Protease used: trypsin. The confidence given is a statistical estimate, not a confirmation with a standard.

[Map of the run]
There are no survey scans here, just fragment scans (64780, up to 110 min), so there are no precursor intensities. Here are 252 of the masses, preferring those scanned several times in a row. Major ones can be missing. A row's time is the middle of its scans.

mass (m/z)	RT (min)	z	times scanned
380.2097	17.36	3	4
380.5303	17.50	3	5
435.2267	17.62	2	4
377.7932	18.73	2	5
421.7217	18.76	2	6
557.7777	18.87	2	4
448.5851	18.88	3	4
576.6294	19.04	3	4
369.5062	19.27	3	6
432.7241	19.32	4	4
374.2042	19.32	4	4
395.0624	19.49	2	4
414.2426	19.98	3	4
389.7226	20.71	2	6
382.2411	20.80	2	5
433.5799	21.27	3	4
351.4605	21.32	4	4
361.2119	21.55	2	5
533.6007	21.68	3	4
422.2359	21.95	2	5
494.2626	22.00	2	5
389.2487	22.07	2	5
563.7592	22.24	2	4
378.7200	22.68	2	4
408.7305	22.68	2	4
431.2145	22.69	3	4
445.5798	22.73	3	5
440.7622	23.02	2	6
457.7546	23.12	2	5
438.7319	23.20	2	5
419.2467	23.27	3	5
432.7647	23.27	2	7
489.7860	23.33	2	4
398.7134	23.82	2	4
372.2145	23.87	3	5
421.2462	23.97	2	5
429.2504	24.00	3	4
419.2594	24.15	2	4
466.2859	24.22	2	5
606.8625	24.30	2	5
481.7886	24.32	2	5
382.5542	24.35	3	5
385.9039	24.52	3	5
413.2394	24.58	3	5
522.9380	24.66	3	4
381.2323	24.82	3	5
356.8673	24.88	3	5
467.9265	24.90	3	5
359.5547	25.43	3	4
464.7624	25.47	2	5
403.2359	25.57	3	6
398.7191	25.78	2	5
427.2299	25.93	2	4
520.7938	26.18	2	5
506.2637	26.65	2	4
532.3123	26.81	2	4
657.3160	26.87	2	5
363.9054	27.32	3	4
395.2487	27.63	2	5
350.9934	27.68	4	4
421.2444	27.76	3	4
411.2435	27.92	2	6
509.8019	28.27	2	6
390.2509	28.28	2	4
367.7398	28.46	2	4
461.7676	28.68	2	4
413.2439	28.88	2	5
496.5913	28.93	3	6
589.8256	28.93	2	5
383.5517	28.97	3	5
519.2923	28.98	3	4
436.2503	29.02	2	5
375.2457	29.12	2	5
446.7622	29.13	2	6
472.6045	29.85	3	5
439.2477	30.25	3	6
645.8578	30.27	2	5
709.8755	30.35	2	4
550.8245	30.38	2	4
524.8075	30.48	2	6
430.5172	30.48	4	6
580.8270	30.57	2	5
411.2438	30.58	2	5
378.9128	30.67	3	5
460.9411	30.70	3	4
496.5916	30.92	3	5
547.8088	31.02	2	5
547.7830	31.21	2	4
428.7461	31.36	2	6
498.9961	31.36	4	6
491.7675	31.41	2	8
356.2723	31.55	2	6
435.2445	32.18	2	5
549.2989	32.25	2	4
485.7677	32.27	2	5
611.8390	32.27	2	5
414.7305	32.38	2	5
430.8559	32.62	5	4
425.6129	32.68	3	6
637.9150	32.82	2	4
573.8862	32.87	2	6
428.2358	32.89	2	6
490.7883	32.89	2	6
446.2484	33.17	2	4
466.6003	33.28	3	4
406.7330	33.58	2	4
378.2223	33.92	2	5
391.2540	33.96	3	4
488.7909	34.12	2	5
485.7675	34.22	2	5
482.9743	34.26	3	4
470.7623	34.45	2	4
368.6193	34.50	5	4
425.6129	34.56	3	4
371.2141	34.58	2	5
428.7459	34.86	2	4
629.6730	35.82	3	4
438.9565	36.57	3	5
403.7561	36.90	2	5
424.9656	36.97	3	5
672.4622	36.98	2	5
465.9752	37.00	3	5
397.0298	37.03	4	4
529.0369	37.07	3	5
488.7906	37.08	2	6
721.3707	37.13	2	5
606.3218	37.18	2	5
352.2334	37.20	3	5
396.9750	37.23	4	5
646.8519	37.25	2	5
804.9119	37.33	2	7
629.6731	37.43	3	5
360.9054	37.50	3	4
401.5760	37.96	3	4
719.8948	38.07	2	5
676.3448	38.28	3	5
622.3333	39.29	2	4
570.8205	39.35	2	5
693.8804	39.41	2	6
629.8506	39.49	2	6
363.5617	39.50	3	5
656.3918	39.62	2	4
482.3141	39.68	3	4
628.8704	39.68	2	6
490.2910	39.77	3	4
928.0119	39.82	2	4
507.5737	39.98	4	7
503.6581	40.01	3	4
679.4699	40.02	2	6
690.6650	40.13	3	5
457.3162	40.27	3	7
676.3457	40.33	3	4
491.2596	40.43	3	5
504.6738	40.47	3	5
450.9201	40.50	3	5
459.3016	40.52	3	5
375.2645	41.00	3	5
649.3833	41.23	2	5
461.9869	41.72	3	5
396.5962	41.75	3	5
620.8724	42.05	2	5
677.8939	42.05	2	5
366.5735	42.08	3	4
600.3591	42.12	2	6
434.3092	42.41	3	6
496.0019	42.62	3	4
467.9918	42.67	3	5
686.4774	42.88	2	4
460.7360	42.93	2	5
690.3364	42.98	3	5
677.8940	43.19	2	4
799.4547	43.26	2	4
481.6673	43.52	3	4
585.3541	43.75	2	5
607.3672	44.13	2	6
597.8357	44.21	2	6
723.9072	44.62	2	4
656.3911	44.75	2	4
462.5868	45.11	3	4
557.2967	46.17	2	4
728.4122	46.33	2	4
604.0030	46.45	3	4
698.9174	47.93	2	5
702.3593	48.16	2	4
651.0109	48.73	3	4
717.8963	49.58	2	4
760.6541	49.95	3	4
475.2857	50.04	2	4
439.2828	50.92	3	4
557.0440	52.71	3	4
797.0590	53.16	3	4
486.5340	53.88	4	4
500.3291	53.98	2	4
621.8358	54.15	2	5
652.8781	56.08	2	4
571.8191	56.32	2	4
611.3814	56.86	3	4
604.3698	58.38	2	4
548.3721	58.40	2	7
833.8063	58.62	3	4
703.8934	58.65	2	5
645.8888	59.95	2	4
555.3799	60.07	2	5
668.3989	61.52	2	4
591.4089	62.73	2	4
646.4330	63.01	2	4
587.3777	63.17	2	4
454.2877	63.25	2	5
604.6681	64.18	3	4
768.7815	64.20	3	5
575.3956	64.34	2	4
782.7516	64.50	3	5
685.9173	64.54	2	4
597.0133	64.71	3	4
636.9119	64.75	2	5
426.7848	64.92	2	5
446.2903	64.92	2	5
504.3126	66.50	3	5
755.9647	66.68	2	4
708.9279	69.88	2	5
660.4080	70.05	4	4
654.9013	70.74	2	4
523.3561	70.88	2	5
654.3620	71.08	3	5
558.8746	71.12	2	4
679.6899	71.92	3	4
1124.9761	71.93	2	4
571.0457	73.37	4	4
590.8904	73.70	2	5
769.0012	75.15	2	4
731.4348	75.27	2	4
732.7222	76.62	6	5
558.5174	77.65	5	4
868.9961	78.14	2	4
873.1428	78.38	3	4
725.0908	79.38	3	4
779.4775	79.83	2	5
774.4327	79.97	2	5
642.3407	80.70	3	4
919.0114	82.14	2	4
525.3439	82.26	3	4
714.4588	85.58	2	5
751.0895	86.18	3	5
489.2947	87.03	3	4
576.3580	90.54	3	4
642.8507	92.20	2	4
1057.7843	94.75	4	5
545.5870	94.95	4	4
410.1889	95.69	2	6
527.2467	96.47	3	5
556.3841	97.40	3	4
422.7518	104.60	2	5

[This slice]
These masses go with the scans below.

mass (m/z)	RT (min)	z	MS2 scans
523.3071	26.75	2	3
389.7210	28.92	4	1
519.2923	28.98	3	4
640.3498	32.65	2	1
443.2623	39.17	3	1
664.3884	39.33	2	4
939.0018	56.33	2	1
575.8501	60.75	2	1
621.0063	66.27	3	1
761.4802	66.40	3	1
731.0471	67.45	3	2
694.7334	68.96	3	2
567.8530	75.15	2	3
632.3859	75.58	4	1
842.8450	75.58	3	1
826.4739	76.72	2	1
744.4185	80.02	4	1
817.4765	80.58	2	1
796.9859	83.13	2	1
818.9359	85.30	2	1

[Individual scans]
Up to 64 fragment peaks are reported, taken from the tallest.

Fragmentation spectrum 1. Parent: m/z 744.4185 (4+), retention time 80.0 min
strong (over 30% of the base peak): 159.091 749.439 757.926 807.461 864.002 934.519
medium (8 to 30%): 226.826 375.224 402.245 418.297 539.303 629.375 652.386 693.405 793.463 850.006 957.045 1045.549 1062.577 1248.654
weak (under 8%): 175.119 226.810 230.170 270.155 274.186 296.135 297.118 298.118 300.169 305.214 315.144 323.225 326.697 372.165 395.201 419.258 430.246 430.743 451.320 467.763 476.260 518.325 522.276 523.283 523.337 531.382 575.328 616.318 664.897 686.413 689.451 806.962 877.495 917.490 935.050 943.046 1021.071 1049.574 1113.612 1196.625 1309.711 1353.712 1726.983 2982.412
Peak identities: y1+ at 175.119, y2+ at 274.186, y3+ at 402.245, y4+ at 539.303, y4++ at 270.155, y5+ at 652.386, y5++ at 326.697, y6+ at 749.439, y6++ at 375.224, y7+ at 877.495, y8+ at 934.519, y8++ at 467.763, y9+ at 1062.577, y10+ at 1248.654, b1+ at 418.297, b2+ at 531.382, b4+ at 689.451, b7++ at 523.337, b9++ at 629.375, b10++ at 664.897, b11++ at 693.405, b12++ at 757.926, b13++ at 807.461, b14+ at 1726.983, b14++ at 864.002, b15++ at 957.045, b16++ at 1021.071, b17++ at 1049.574, b18++ at 1113.612, y4-NH3+ at 522.276, y7-NH3++ at 430.743, y8-NH3+ at 917.490, y9-NH3+ at 1045.549, y9-NH3++ at 523.283, y10-NH3++ at 616.318, internal LW at 300.169, internal WQ at 315.144, internal WQG at 372.165, internal QPLH at 476.260, internal PLHQV at 575.328, immonium W at 159.091, whole tag at 305.214
Match: (+304.21)-LLTGLSRPDAGEVLWQGQPLHQVR
Est. probability: 0.99

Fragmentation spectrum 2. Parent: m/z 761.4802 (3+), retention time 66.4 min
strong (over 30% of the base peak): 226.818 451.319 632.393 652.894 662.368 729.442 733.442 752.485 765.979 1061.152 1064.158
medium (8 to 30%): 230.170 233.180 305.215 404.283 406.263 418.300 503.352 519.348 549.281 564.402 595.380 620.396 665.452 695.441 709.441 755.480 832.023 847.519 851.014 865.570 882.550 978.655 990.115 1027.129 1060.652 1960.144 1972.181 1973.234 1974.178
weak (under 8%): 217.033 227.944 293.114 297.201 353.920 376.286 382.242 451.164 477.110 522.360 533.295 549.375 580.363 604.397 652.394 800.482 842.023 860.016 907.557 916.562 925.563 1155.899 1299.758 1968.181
Peak identities: y1+ at 451.319, y2+ at 564.402, y3+ at 665.452, y4+ at 752.485, y5+ at 865.570, y6+ at 978.655, y9++ at 832.023, y10++ at 882.550, b1+ at 406.263, b2+ at 519.348, b3+ at 620.396, b5++ at 595.380, b6++ at 652.894, b7++ at 709.441, b8++ at 765.979, b10++ at 860.016, b11++ at 916.562, b9-H2O++ at 800.482, b10-H2O++ at 851.014, b11-H2O++ at 907.557, p-H2O+++ at 755.480, whole tag at 305.215
Match: (+304.21)-TLTHK(+304.21)DILSTIK(+304.21)
Est. probability: 0.99

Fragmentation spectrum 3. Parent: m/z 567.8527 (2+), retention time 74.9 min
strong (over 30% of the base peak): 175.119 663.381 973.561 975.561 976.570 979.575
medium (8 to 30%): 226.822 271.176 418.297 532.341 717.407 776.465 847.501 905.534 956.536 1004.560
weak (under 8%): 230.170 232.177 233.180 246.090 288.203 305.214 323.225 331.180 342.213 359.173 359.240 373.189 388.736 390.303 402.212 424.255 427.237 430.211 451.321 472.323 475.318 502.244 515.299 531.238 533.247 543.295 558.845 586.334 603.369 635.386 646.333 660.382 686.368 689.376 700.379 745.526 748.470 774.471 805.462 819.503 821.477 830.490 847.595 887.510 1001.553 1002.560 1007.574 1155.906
Peak identities: y1+ at 175.119, y2+ at 288.203, y3+ at 359.240, y4+ at 472.323, y5+ at 603.369, y6+ at 660.382, y7+ at 717.407, b1+ at 418.297, b2+ at 475.318, b3+ at 532.341, b4+ at 663.381, b5+ at 776.465, b6+ at 847.501, y2-NH3+ at 271.176, y3-NH3+ at 342.213, y5-NH3+ at 586.334, y7-NH3+ at 700.379, a1+ at 390.303, a4+ at 635.386, a5+ at 748.470, a6+ at 819.503, p-H2O++ at 558.845, internal GGM at 246.090, internal GGML at 359.173, internal GMLA at 373.189, whole tag at 305.214
Match: (+304.21)-IGGMLALR
Est. probability: 0.99

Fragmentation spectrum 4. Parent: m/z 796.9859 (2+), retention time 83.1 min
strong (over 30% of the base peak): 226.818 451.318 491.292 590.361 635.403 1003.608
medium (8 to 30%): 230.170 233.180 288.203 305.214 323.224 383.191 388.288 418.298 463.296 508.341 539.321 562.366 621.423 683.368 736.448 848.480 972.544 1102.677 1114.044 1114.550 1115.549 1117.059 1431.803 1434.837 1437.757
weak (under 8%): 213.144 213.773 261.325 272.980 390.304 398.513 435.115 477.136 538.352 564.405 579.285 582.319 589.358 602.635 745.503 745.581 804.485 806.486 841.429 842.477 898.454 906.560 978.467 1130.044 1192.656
Peak identities: y1+ at 451.318, y2+ at 508.341, y3+ at 621.423, y4+ at 736.448, y6+ at 906.560, y7+ at 1003.608, y8+ at 1102.677, b1+ at 491.292, b2+ at 590.361, b6+ at 972.544, a1+ at 463.296, a2+ at 562.366, internal PGLD at 383.191, whole tag at 305.214
Match: (+304.21)-WVPGLDIGK(+304.21)
Est. probability: 0.99

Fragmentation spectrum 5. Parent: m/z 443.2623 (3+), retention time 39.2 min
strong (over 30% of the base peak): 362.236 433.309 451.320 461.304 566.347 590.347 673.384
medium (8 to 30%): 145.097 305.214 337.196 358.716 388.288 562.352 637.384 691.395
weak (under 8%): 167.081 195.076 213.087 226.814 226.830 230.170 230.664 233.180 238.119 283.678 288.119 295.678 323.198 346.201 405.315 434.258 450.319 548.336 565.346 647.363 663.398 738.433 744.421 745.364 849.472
Peak identities: y1+ at 451.320, y2+ at 566.347, y2++ at 283.678, y3+ at 637.384, y4+ at 738.433, b1+ at 362.236, b2+ at 461.304, b3+ at 590.347, b4+ at 691.395, y2-H2O+ at 548.336, b4-H2O+ at 673.384, b5-H2O+ at 744.421, a2+ at 433.309, a3+ at 562.352, a4+ at 663.398, internal TAD at 288.119, whole tag at 305.214
Match: (+304.21)-GVETADK(+304.21)
Est. probability: 0.99

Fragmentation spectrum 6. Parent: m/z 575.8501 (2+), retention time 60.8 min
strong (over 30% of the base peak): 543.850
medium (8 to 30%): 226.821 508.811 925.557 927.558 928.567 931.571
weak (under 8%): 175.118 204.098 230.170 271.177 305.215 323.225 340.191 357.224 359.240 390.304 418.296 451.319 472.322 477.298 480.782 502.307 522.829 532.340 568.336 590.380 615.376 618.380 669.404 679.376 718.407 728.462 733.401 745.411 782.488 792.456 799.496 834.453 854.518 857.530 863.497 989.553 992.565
Against scan 3, this peptide measures about 15.99 Da heavier. Recurring here: that scan's b1+, b3+, y1+, y3+ and y4+. Moved by the same mass: scan 3's b4+ to 679.376, b5+ to 792.456, b6+ to 863.497, y7+ to 733.401.
Peak identities: y1+ at 175.118, y3+ at 359.240, y4+ at 472.322, y7+ at 733.401, b1+ at 418.296, b3+ at 532.340, b4+ at 679.376, b5+ at 792.456, b6+ at 863.497, y2-NH3+ at 271.177, y7-CH4SO+ at 669.404, b4-CH4SO+ at 615.376, b5-CH4SO+ at 728.462, b6-CH4SO+ at 799.496, a1+ at 390.304, p-CH4SO++ at 543.850, whole tag at 305.215
Match: (+304.21)-IGGM(+15.99)LALR
Est. probability: 0.90

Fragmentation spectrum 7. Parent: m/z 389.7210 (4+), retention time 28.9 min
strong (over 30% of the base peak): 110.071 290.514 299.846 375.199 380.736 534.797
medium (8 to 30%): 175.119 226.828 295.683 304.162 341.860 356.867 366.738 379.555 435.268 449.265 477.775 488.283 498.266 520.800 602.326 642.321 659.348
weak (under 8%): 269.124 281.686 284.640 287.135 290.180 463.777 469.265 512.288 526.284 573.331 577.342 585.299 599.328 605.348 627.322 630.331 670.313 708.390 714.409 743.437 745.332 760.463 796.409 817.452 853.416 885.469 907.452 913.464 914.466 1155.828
Peak identities: y1+ at 175.119, y2+ at 304.162, y3+ at 375.199, y4+ at 488.283, y5+ at 602.326, y6+ at 659.348, y7+ at 796.409, b2++ at 295.683, b4+ at 760.463, b4++ at 380.736, b5++ at 449.265, b5+++ at 299.846, b6++ at 477.775, b7++ at 534.797, b7+++ at 356.867, y2-NH3+ at 287.135, y5-NH3+ at 585.299, y6-NH3+ at 642.321, b2-NH3+ at 573.331, b4-NH3+ at 743.437, b6-NH3++ at 469.265, b7-NH3++ at 526.284, immonium H at 110.071
Match: (+304.21)-REIGHGNLAER
Est. probability: 0.99

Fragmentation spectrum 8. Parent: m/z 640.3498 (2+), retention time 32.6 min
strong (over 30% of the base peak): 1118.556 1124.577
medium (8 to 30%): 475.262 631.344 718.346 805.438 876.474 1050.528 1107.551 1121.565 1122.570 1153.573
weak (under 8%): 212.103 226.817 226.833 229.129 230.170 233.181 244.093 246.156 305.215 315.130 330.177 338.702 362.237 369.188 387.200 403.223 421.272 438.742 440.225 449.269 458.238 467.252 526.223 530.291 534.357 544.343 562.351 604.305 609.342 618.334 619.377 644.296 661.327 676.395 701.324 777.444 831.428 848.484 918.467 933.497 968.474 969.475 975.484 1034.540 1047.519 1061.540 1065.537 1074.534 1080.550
Peak identities: y2+ at 246.156, y5+ at 475.262, y6+ at 604.305, y7+ at 661.327, y8+ at 718.346, y9+ at 831.428, y10+ at 918.467, b1+ at 362.237, b2+ at 449.269, b3+ at 562.351, b4+ at 619.377, b5+ at 676.395, b6+ at 805.438, b7+ at 876.474, b8+ at 933.497, b9+ at 1034.540, y2-NH3+ at 229.129, y3-NH3+ at 330.177, y4-NH3+ at 387.200, y5-NH3+ at 458.238, y7-NH3+ at 644.296, y8-NH3+ at 701.324, b3-H2O+ at 544.343, a2+ at 421.272, a3+ at 534.357, a6+ at 777.444, a7+ at 848.484, p-H2O++ at 631.344, internal GGE at 244.093, internal GGEA at 315.130, whole tag at 305.215
Match: (+304.21)-GSIGGEAGTAR
Est. probability: 0.99

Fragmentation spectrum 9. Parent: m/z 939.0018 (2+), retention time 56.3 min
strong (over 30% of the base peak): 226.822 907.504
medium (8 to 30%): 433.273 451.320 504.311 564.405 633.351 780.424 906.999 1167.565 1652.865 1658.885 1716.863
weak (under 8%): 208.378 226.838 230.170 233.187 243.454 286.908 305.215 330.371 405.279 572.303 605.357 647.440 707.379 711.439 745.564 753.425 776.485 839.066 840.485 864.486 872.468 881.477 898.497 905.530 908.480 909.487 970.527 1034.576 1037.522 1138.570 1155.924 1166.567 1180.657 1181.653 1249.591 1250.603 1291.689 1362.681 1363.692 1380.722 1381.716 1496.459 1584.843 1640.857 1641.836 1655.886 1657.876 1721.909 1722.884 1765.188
Peak identities: y1+ at 451.320, y2+ at 564.405, y3+ at 711.439, y4+ at 840.485, b1+ at 433.273, b2+ at 504.311, b3+ at 633.351, b4+ at 780.424, b5+ at 908.480, b6+ at 1037.522, b7+ at 1166.567, y3-CH4SO+ at 647.440, y4-CH4SO+ at 776.485, y5-CH4SO+ at 905.530, y7-CH4SO+ at 1180.657, b9-CH4SO+ at 1362.681, a1+ at 405.279, a3+ at 605.357, a7+ at 1138.570, p-CH4SO++ at 906.999, whole tag at 305.215, b5+ isotope at 909.487
Match: (+304.21)-QAEFQEEM(+15.99)LK(+304.21)
Est. probability: 0.99

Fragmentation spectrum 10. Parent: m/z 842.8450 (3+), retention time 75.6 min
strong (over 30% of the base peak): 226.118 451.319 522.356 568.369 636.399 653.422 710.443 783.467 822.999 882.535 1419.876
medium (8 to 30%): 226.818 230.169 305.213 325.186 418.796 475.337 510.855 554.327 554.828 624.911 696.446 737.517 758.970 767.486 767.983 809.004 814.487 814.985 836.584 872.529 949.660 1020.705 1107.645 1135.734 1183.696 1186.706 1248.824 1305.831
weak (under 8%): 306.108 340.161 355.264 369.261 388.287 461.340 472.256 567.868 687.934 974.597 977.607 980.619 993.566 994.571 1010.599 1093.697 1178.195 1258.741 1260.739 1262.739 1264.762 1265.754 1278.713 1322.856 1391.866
Peak identities: y1+ at 451.319, y2+ at 522.356, y3+ at 636.399, y4+ at 783.467, y5+ at 882.535, y6+ at 1010.599, y7+ at 1107.645, y7++ at 554.327, y9+ at 1278.713, b1+ at 737.517, b1++ at 369.261, b2+ at 836.584, b2++ at 418.796, b3+ at 949.660, b3++ at 475.337, b4+ at 1020.705, b4++ at 510.855, b5+ at 1135.734, b5++ at 568.369, b6+ at 1248.824, b6++ at 624.911, b7+ at 1305.831, b7++ at 653.422, b8+ at 1419.876, b8++ at 710.443, b9++ at 758.970, b10++ at 822.999, b11++ at 872.529, y6-NH3+ at 993.566, b10-NH3++ at 814.487, b13-NH3++ at 994.571, internal PQ at 226.118, internal PQV at 325.186, internal NPQ at 340.161, internal PQVF at 472.256, whole tag at 305.213, y7++ isotope at 554.828, b10-NH3++ isotope at 814.985
Match: (+304.21)-K(+304.21)VLADIGNPQVFNAK(+304.21)
Est. probability: 0.99

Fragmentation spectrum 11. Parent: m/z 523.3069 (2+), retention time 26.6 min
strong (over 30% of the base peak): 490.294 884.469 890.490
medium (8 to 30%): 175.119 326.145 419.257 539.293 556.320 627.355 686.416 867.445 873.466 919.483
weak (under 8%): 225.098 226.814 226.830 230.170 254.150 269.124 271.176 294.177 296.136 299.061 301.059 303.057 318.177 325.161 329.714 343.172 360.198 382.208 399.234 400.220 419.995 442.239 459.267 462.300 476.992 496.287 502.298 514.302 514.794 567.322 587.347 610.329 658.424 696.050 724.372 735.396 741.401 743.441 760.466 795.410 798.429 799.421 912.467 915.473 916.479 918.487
Peak identities: y1+ at 175.119, y3+ at 360.198, y4+ at 459.267, y5+ at 556.320, y6+ at 627.355, b1+ at 419.257, b2+ at 490.294, b3+ at 587.347, b4+ at 686.416, b5+ at 743.441, y3-NH3+ at 343.172, y4-NH3+ at 442.239, y5-NH3+ at 539.293, y6-NH3+ at 610.329, a2+ at 462.300, a4+ at 658.424, p-H2O++ at 514.302, p-NH3++ at 514.794, internal PVG at 254.150, internal PVGQ at 382.208
Match: (+304.21)-NAPVGQR
Est. probability: 0.99

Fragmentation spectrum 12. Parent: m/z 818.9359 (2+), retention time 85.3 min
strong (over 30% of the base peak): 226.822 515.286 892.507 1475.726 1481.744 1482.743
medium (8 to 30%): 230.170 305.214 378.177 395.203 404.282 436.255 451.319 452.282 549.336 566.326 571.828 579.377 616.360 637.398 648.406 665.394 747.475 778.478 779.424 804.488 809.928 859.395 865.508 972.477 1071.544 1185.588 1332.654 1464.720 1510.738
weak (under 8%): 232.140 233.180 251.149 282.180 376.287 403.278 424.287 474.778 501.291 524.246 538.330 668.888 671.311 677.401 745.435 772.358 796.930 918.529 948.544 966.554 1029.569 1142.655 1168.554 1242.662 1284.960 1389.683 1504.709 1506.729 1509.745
Peak identities: y2+ at 232.140, y3+ at 395.203, y4+ at 524.246, y5+ at 671.311, y6+ at 772.358, y7+ at 859.395, y8+ at 972.477, y9+ at 1071.544, y10+ at 1185.588, b1+ at 452.282, b2+ at 566.326, b3+ at 665.394, b4+ at 778.478, b5+ at 865.508, b6+ at 966.554, b8+ at 1242.662, y3-NH3+ at 378.177, y10-NH3+ at 1168.554, b6-H2O+ at 948.544, a1+ at 424.287, a2+ at 538.330, a3+ at 637.398, p-H2O++ at 809.928, whole tag at 305.214
Match: (+304.21)-FNVLSTFEYGR
Est. probability: 0.99
Probably co-isolated: (+304.21)-VPDYIHLPLALNPQGAK(+304.21), 3+, precursor 818.82. Ions: y1+ at 451.319, y3+ at 579.377, b3+ at 616.360, b4+ at 779.424, y5+ at 804.488, b5+ at 892.507, y6+ at 918.529, b6+ at 1029.569, b7+ at 1142.655

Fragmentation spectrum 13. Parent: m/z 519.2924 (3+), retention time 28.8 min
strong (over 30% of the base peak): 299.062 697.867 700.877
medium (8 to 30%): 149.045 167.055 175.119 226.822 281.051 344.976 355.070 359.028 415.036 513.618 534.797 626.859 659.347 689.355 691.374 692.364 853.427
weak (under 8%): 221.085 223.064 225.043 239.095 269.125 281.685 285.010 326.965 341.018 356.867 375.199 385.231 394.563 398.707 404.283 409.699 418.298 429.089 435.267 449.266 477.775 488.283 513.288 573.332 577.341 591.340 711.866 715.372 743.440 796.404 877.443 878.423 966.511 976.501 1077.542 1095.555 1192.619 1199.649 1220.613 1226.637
The same neutral mass as scan 7, in a different charge state and at about the same time. Recurring here: scan 7's b5++, b6++, b7++, y1+, y3+, y4+, y6+ and y7+.
Peak identities: y1+ at 175.119, y3+ at 375.199, y4+ at 488.283, y6+ at 659.347, y7+ at 796.404, y7++ at 398.707, y8+ at 853.427, y9+ at 966.511, y10+ at 1095.555, b5++ at 449.266, b6++ at 477.775, b7++ at 534.797, b8++ at 591.340, b9++ at 626.859, b10++ at 691.374, y10-H2O+ at 1077.542, b2-NH3+ at 573.332, b4-NH3+ at 743.440, p-H2O+++ at 513.288, p-NH3+++ at 513.618
Match: (+304.21)-REIGHGNLAER
Est. probability: 0.99

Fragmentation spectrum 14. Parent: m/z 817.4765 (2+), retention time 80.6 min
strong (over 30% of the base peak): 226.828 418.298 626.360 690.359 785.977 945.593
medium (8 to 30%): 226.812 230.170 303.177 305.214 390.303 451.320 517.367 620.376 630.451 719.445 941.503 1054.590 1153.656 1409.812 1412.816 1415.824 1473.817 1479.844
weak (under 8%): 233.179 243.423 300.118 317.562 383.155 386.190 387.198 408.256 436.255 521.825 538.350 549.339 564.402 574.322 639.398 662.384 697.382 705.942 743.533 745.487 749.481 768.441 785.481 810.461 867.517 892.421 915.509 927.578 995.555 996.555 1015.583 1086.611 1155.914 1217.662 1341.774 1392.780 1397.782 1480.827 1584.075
Peak identities: nothing assigned
Match: not identified

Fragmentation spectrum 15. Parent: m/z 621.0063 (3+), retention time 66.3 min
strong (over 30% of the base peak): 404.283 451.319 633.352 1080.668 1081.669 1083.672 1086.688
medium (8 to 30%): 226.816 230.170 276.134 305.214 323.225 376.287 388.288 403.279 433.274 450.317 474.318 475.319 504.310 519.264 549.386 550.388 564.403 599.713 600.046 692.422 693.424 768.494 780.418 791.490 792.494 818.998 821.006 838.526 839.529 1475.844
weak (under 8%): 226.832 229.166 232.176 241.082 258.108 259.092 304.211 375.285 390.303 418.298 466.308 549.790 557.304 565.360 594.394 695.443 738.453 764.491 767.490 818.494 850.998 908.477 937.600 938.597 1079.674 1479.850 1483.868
Relative to scan 9, this peptide measures about 15.99 Da lighter. Shared peaks include scan 9's b1+, b2+, b3+, b4+, b5+, y1+ and y2+. Moved by the same mass: scan 9's y3+ to 695.443.
Peak identities: y1+ at 451.319, y2+ at 564.403, y3+ at 695.443, b1+ at 433.274, b2+ at 504.310, b3+ at 633.352, b4+ at 780.418, b5+ at 908.477, whole tag at 305.214
Match: (+304.21)-QAEFQEEMLK(+304.21)
Est. probability: 0.99

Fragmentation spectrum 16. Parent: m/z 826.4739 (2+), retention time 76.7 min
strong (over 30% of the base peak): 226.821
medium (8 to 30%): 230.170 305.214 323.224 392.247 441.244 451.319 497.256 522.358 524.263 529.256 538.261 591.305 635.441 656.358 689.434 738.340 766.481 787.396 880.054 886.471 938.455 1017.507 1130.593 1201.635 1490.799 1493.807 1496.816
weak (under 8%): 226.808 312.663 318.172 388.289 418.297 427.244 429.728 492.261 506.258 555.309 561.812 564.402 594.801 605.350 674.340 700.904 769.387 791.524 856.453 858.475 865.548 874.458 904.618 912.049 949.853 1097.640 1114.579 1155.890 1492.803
Peak identities: y1+ at 451.319, y2+ at 522.358, y3+ at 635.441, y4+ at 766.481, y5+ at 865.548, y7+ at 1097.640, b1+ at 392.247, b2+ at 555.309, b3+ at 656.358, b4+ at 787.396, b5+ at 886.471, b6+ at 1017.507, b7+ at 1130.593, b8+ at 1201.635, b4-H2O+ at 769.387, a5+ at 858.475, whole tag at 305.214
Match: (+304.21)-SYTMVMLAK(+304.21)
Est. probability: 0.99

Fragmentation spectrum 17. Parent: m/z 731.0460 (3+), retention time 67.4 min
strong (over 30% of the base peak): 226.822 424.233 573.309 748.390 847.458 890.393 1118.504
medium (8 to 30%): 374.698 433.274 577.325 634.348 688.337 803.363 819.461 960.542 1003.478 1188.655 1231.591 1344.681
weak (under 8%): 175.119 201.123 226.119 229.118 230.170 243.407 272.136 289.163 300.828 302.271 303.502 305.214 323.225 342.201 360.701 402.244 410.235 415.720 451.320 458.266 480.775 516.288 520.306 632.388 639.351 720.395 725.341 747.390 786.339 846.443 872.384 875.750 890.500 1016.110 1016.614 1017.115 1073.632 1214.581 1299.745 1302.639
Peak identities: y1+ at 175.119, y2+ at 289.163, y3+ at 402.244, y5+ at 516.288, y6+ at 573.309, y7+ at 688.337, y8+ at 803.363, y9+ at 890.393, y10+ at 1003.478, y11+ at 1118.504, y12+ at 1231.591, y13+ at 1344.681, b1+ at 433.274, b2+ at 520.306, b3+ at 577.325, b4+ at 634.348, b5+ at 748.390, b6+ at 847.458, b7+ at 960.542, b8+ at 1073.632, b9+ at 1188.655, y2-NH3+ at 272.136, y8-NH3+ at 786.339, y9-H2O+ at 872.384, a5+ at 720.395, a6+ at 819.461, internal IS at 201.123, internal ID at 229.118, internal IID at 342.201, whole tag at 305.214
Match: (+304.21)-QSGGNVIIDISDDGGGINR
Est. probability: 0.99

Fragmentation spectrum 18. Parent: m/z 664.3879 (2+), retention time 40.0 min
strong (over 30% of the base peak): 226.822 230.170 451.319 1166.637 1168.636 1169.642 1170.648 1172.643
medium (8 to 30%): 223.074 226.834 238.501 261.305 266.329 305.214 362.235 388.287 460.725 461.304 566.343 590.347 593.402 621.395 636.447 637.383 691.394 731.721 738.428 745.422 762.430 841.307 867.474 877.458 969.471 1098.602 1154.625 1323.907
The same neutral mass as scan 5, at another charge. The peaks in common include scan 5's b1+, b2+, b3+, b4+, y1+, y2+, y3+ and y4+.
Peak identities: y1+ at 451.319, y2+ at 566.343, y3+ at 637.383, y4+ at 738.428, y5+ at 867.474, b1+ at 362.235, b2+ at 461.304, b3+ at 590.347, b4+ at 691.394, b5+ at 762.430, b6+ at 877.458, whole tag at 305.214
Match: (+304.21)-GVETADK(+304.21)
Est. probability: 0.99

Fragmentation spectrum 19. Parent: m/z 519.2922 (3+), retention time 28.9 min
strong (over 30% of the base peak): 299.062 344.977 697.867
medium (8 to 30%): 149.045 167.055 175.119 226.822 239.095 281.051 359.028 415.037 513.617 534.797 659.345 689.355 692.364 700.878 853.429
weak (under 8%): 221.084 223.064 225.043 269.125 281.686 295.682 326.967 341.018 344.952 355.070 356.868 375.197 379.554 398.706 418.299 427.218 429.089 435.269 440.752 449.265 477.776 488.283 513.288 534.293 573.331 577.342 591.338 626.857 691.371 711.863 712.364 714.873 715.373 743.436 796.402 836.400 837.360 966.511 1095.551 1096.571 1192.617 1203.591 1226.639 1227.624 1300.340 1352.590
The same neutral mass as scan 7, in a different charge state and at about the same time. The peaks in common include scan 7's b5++, b6++, b7++, y1+, y3+, y4+, y6+ and y7+.
Peak identities: y1+ at 175.119, y3+ at 375.197, y4+ at 488.283, y6+ at 659.345, y7+ at 796.402, y7++ at 398.706, y8+ at 853.429, y8++ at 427.218, y9+ at 966.511, y10+ at 1095.551, b2++ at 295.682, b5++ at 449.265, b6++ at 477.776, b7++ at 534.797, b8++ at 591.338, b9++ at 626.857, b10++ at 691.371, y8-NH3+ at 836.400, b2-NH3+ at 573.331, b4-NH3+ at 743.436, b5-NH3++ at 440.752, p-H2O+++ at 513.288, p-NH3+++ at 513.617
Match: (+304.21)-REIGHGNLAER
Est. probability: 0.99

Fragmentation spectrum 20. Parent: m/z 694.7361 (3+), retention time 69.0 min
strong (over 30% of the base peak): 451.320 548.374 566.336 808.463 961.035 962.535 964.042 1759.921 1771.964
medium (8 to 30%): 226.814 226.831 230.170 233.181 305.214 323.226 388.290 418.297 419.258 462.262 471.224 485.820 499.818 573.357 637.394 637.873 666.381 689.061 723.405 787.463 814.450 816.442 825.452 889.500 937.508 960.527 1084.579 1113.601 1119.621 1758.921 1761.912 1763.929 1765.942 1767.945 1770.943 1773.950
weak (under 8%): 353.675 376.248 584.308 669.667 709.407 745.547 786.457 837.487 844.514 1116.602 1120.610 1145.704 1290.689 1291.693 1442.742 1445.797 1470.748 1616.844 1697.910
Peak identities: y1+ at 451.320, y2+ at 637.394, y4+ at 808.463, y5+ at 937.508, y6+ at 1084.579, b1+ at 419.258, b2+ at 566.336, b3++ at 499.818, b4+ at 1145.704, b4++ at 573.357, b5++ at 637.873, b6++ at 666.381, b7+ at 1445.797, b7++ at 723.405, b8++ at 816.442, p-NH3+++ at 689.061, whole tag at 305.214
Match: (+304.21)-NFK(+304.21)FEGNWK(+304.21)
Est. probability: 0.99

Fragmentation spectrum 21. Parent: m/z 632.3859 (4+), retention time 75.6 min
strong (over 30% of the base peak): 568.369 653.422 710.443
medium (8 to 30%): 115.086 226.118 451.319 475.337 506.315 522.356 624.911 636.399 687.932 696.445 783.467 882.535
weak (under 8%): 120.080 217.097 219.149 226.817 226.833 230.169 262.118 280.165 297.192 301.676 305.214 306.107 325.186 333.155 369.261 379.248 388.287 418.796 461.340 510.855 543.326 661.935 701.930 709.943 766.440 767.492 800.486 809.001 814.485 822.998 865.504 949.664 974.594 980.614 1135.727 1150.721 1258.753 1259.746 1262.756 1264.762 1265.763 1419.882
Same neutral mass as scan 10, in a different charge state and at about the same time. The peaks in common include scan 10's b8+, b8++, b10++, y1+, y2+, y3+, y4+ and y5+.
Peak identities: y1+ at 451.319, y2+ at 522.356, y3+ at 636.399, y4+ at 783.467, y5+ at 882.535, b1++ at 369.261, b2++ at 418.796, b3+ at 949.664, b3++ at 475.337, b4++ at 510.855, b5+ at 1135.727, b5++ at 568.369, b6++ at 624.911, b7++ at 653.422, b8+ at 1419.882, b8++ at 710.443, b10++ at 822.998, y4-NH3+ at 766.440, y5-NH3+ at 865.504, b8-NH3++ at 701.930, b10-NH3++ at 814.485, internal PQ at 226.118, internal FN at 262.118, internal PQV at 325.186, internal FNA at 333.155, immonium F at 120.080, whole tag at 305.214
Match: (+304.21)-K(+304.21)VLADIGNPQVFNAK(+304.21)
Est. probability: 0.99

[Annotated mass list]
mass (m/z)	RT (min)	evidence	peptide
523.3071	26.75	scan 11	(+304.21)-NAPVGQR
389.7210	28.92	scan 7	(+304.21)-REIGHGNLAER
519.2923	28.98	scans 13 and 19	(+304.21)-REIGHGNLAER
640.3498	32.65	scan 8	(+304.21)-GSIGGEAGTAR
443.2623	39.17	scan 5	(+304.21)-GVETADK(+304.21)
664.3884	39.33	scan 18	(+304.21)-GVETADK(+304.21)
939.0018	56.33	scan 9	(+304.21)-QAEFQEEM(+15.99)LK(+304.21)
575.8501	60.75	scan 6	(+304.21)-IGGM(+15.99)LALR
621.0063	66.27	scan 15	(+304.21)-QAEFQEEMLK(+304.21)
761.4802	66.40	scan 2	(+304.21)-TLTHK(+304.21)DILSTIK(+304.21)
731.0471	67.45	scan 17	(+304.21)-QSGGNVIIDISDDGGGINR
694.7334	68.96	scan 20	(+304.21)-NFK(+304.21)FEGNWK(+304.21)
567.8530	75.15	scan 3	(+304.21)-IGGMLALR
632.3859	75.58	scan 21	(+304.21)-K(+304.21)VLADIGNPQVFNAK(+304.21)
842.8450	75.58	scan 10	(+304.21)-K(+304.21)VLADIGNPQVFNAK(+304.21)
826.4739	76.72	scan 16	(+304.21)-SYTMVMLAK(+304.21)
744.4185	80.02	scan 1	(+304.21)-LLTGLSRPDAGEVLWQGQPLHQVR
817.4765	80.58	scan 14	not assigned
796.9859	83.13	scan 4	(+304.21)-WVPGLDIGK(+304.21)
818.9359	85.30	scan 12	(+304.21)-FNVLSTFEYGR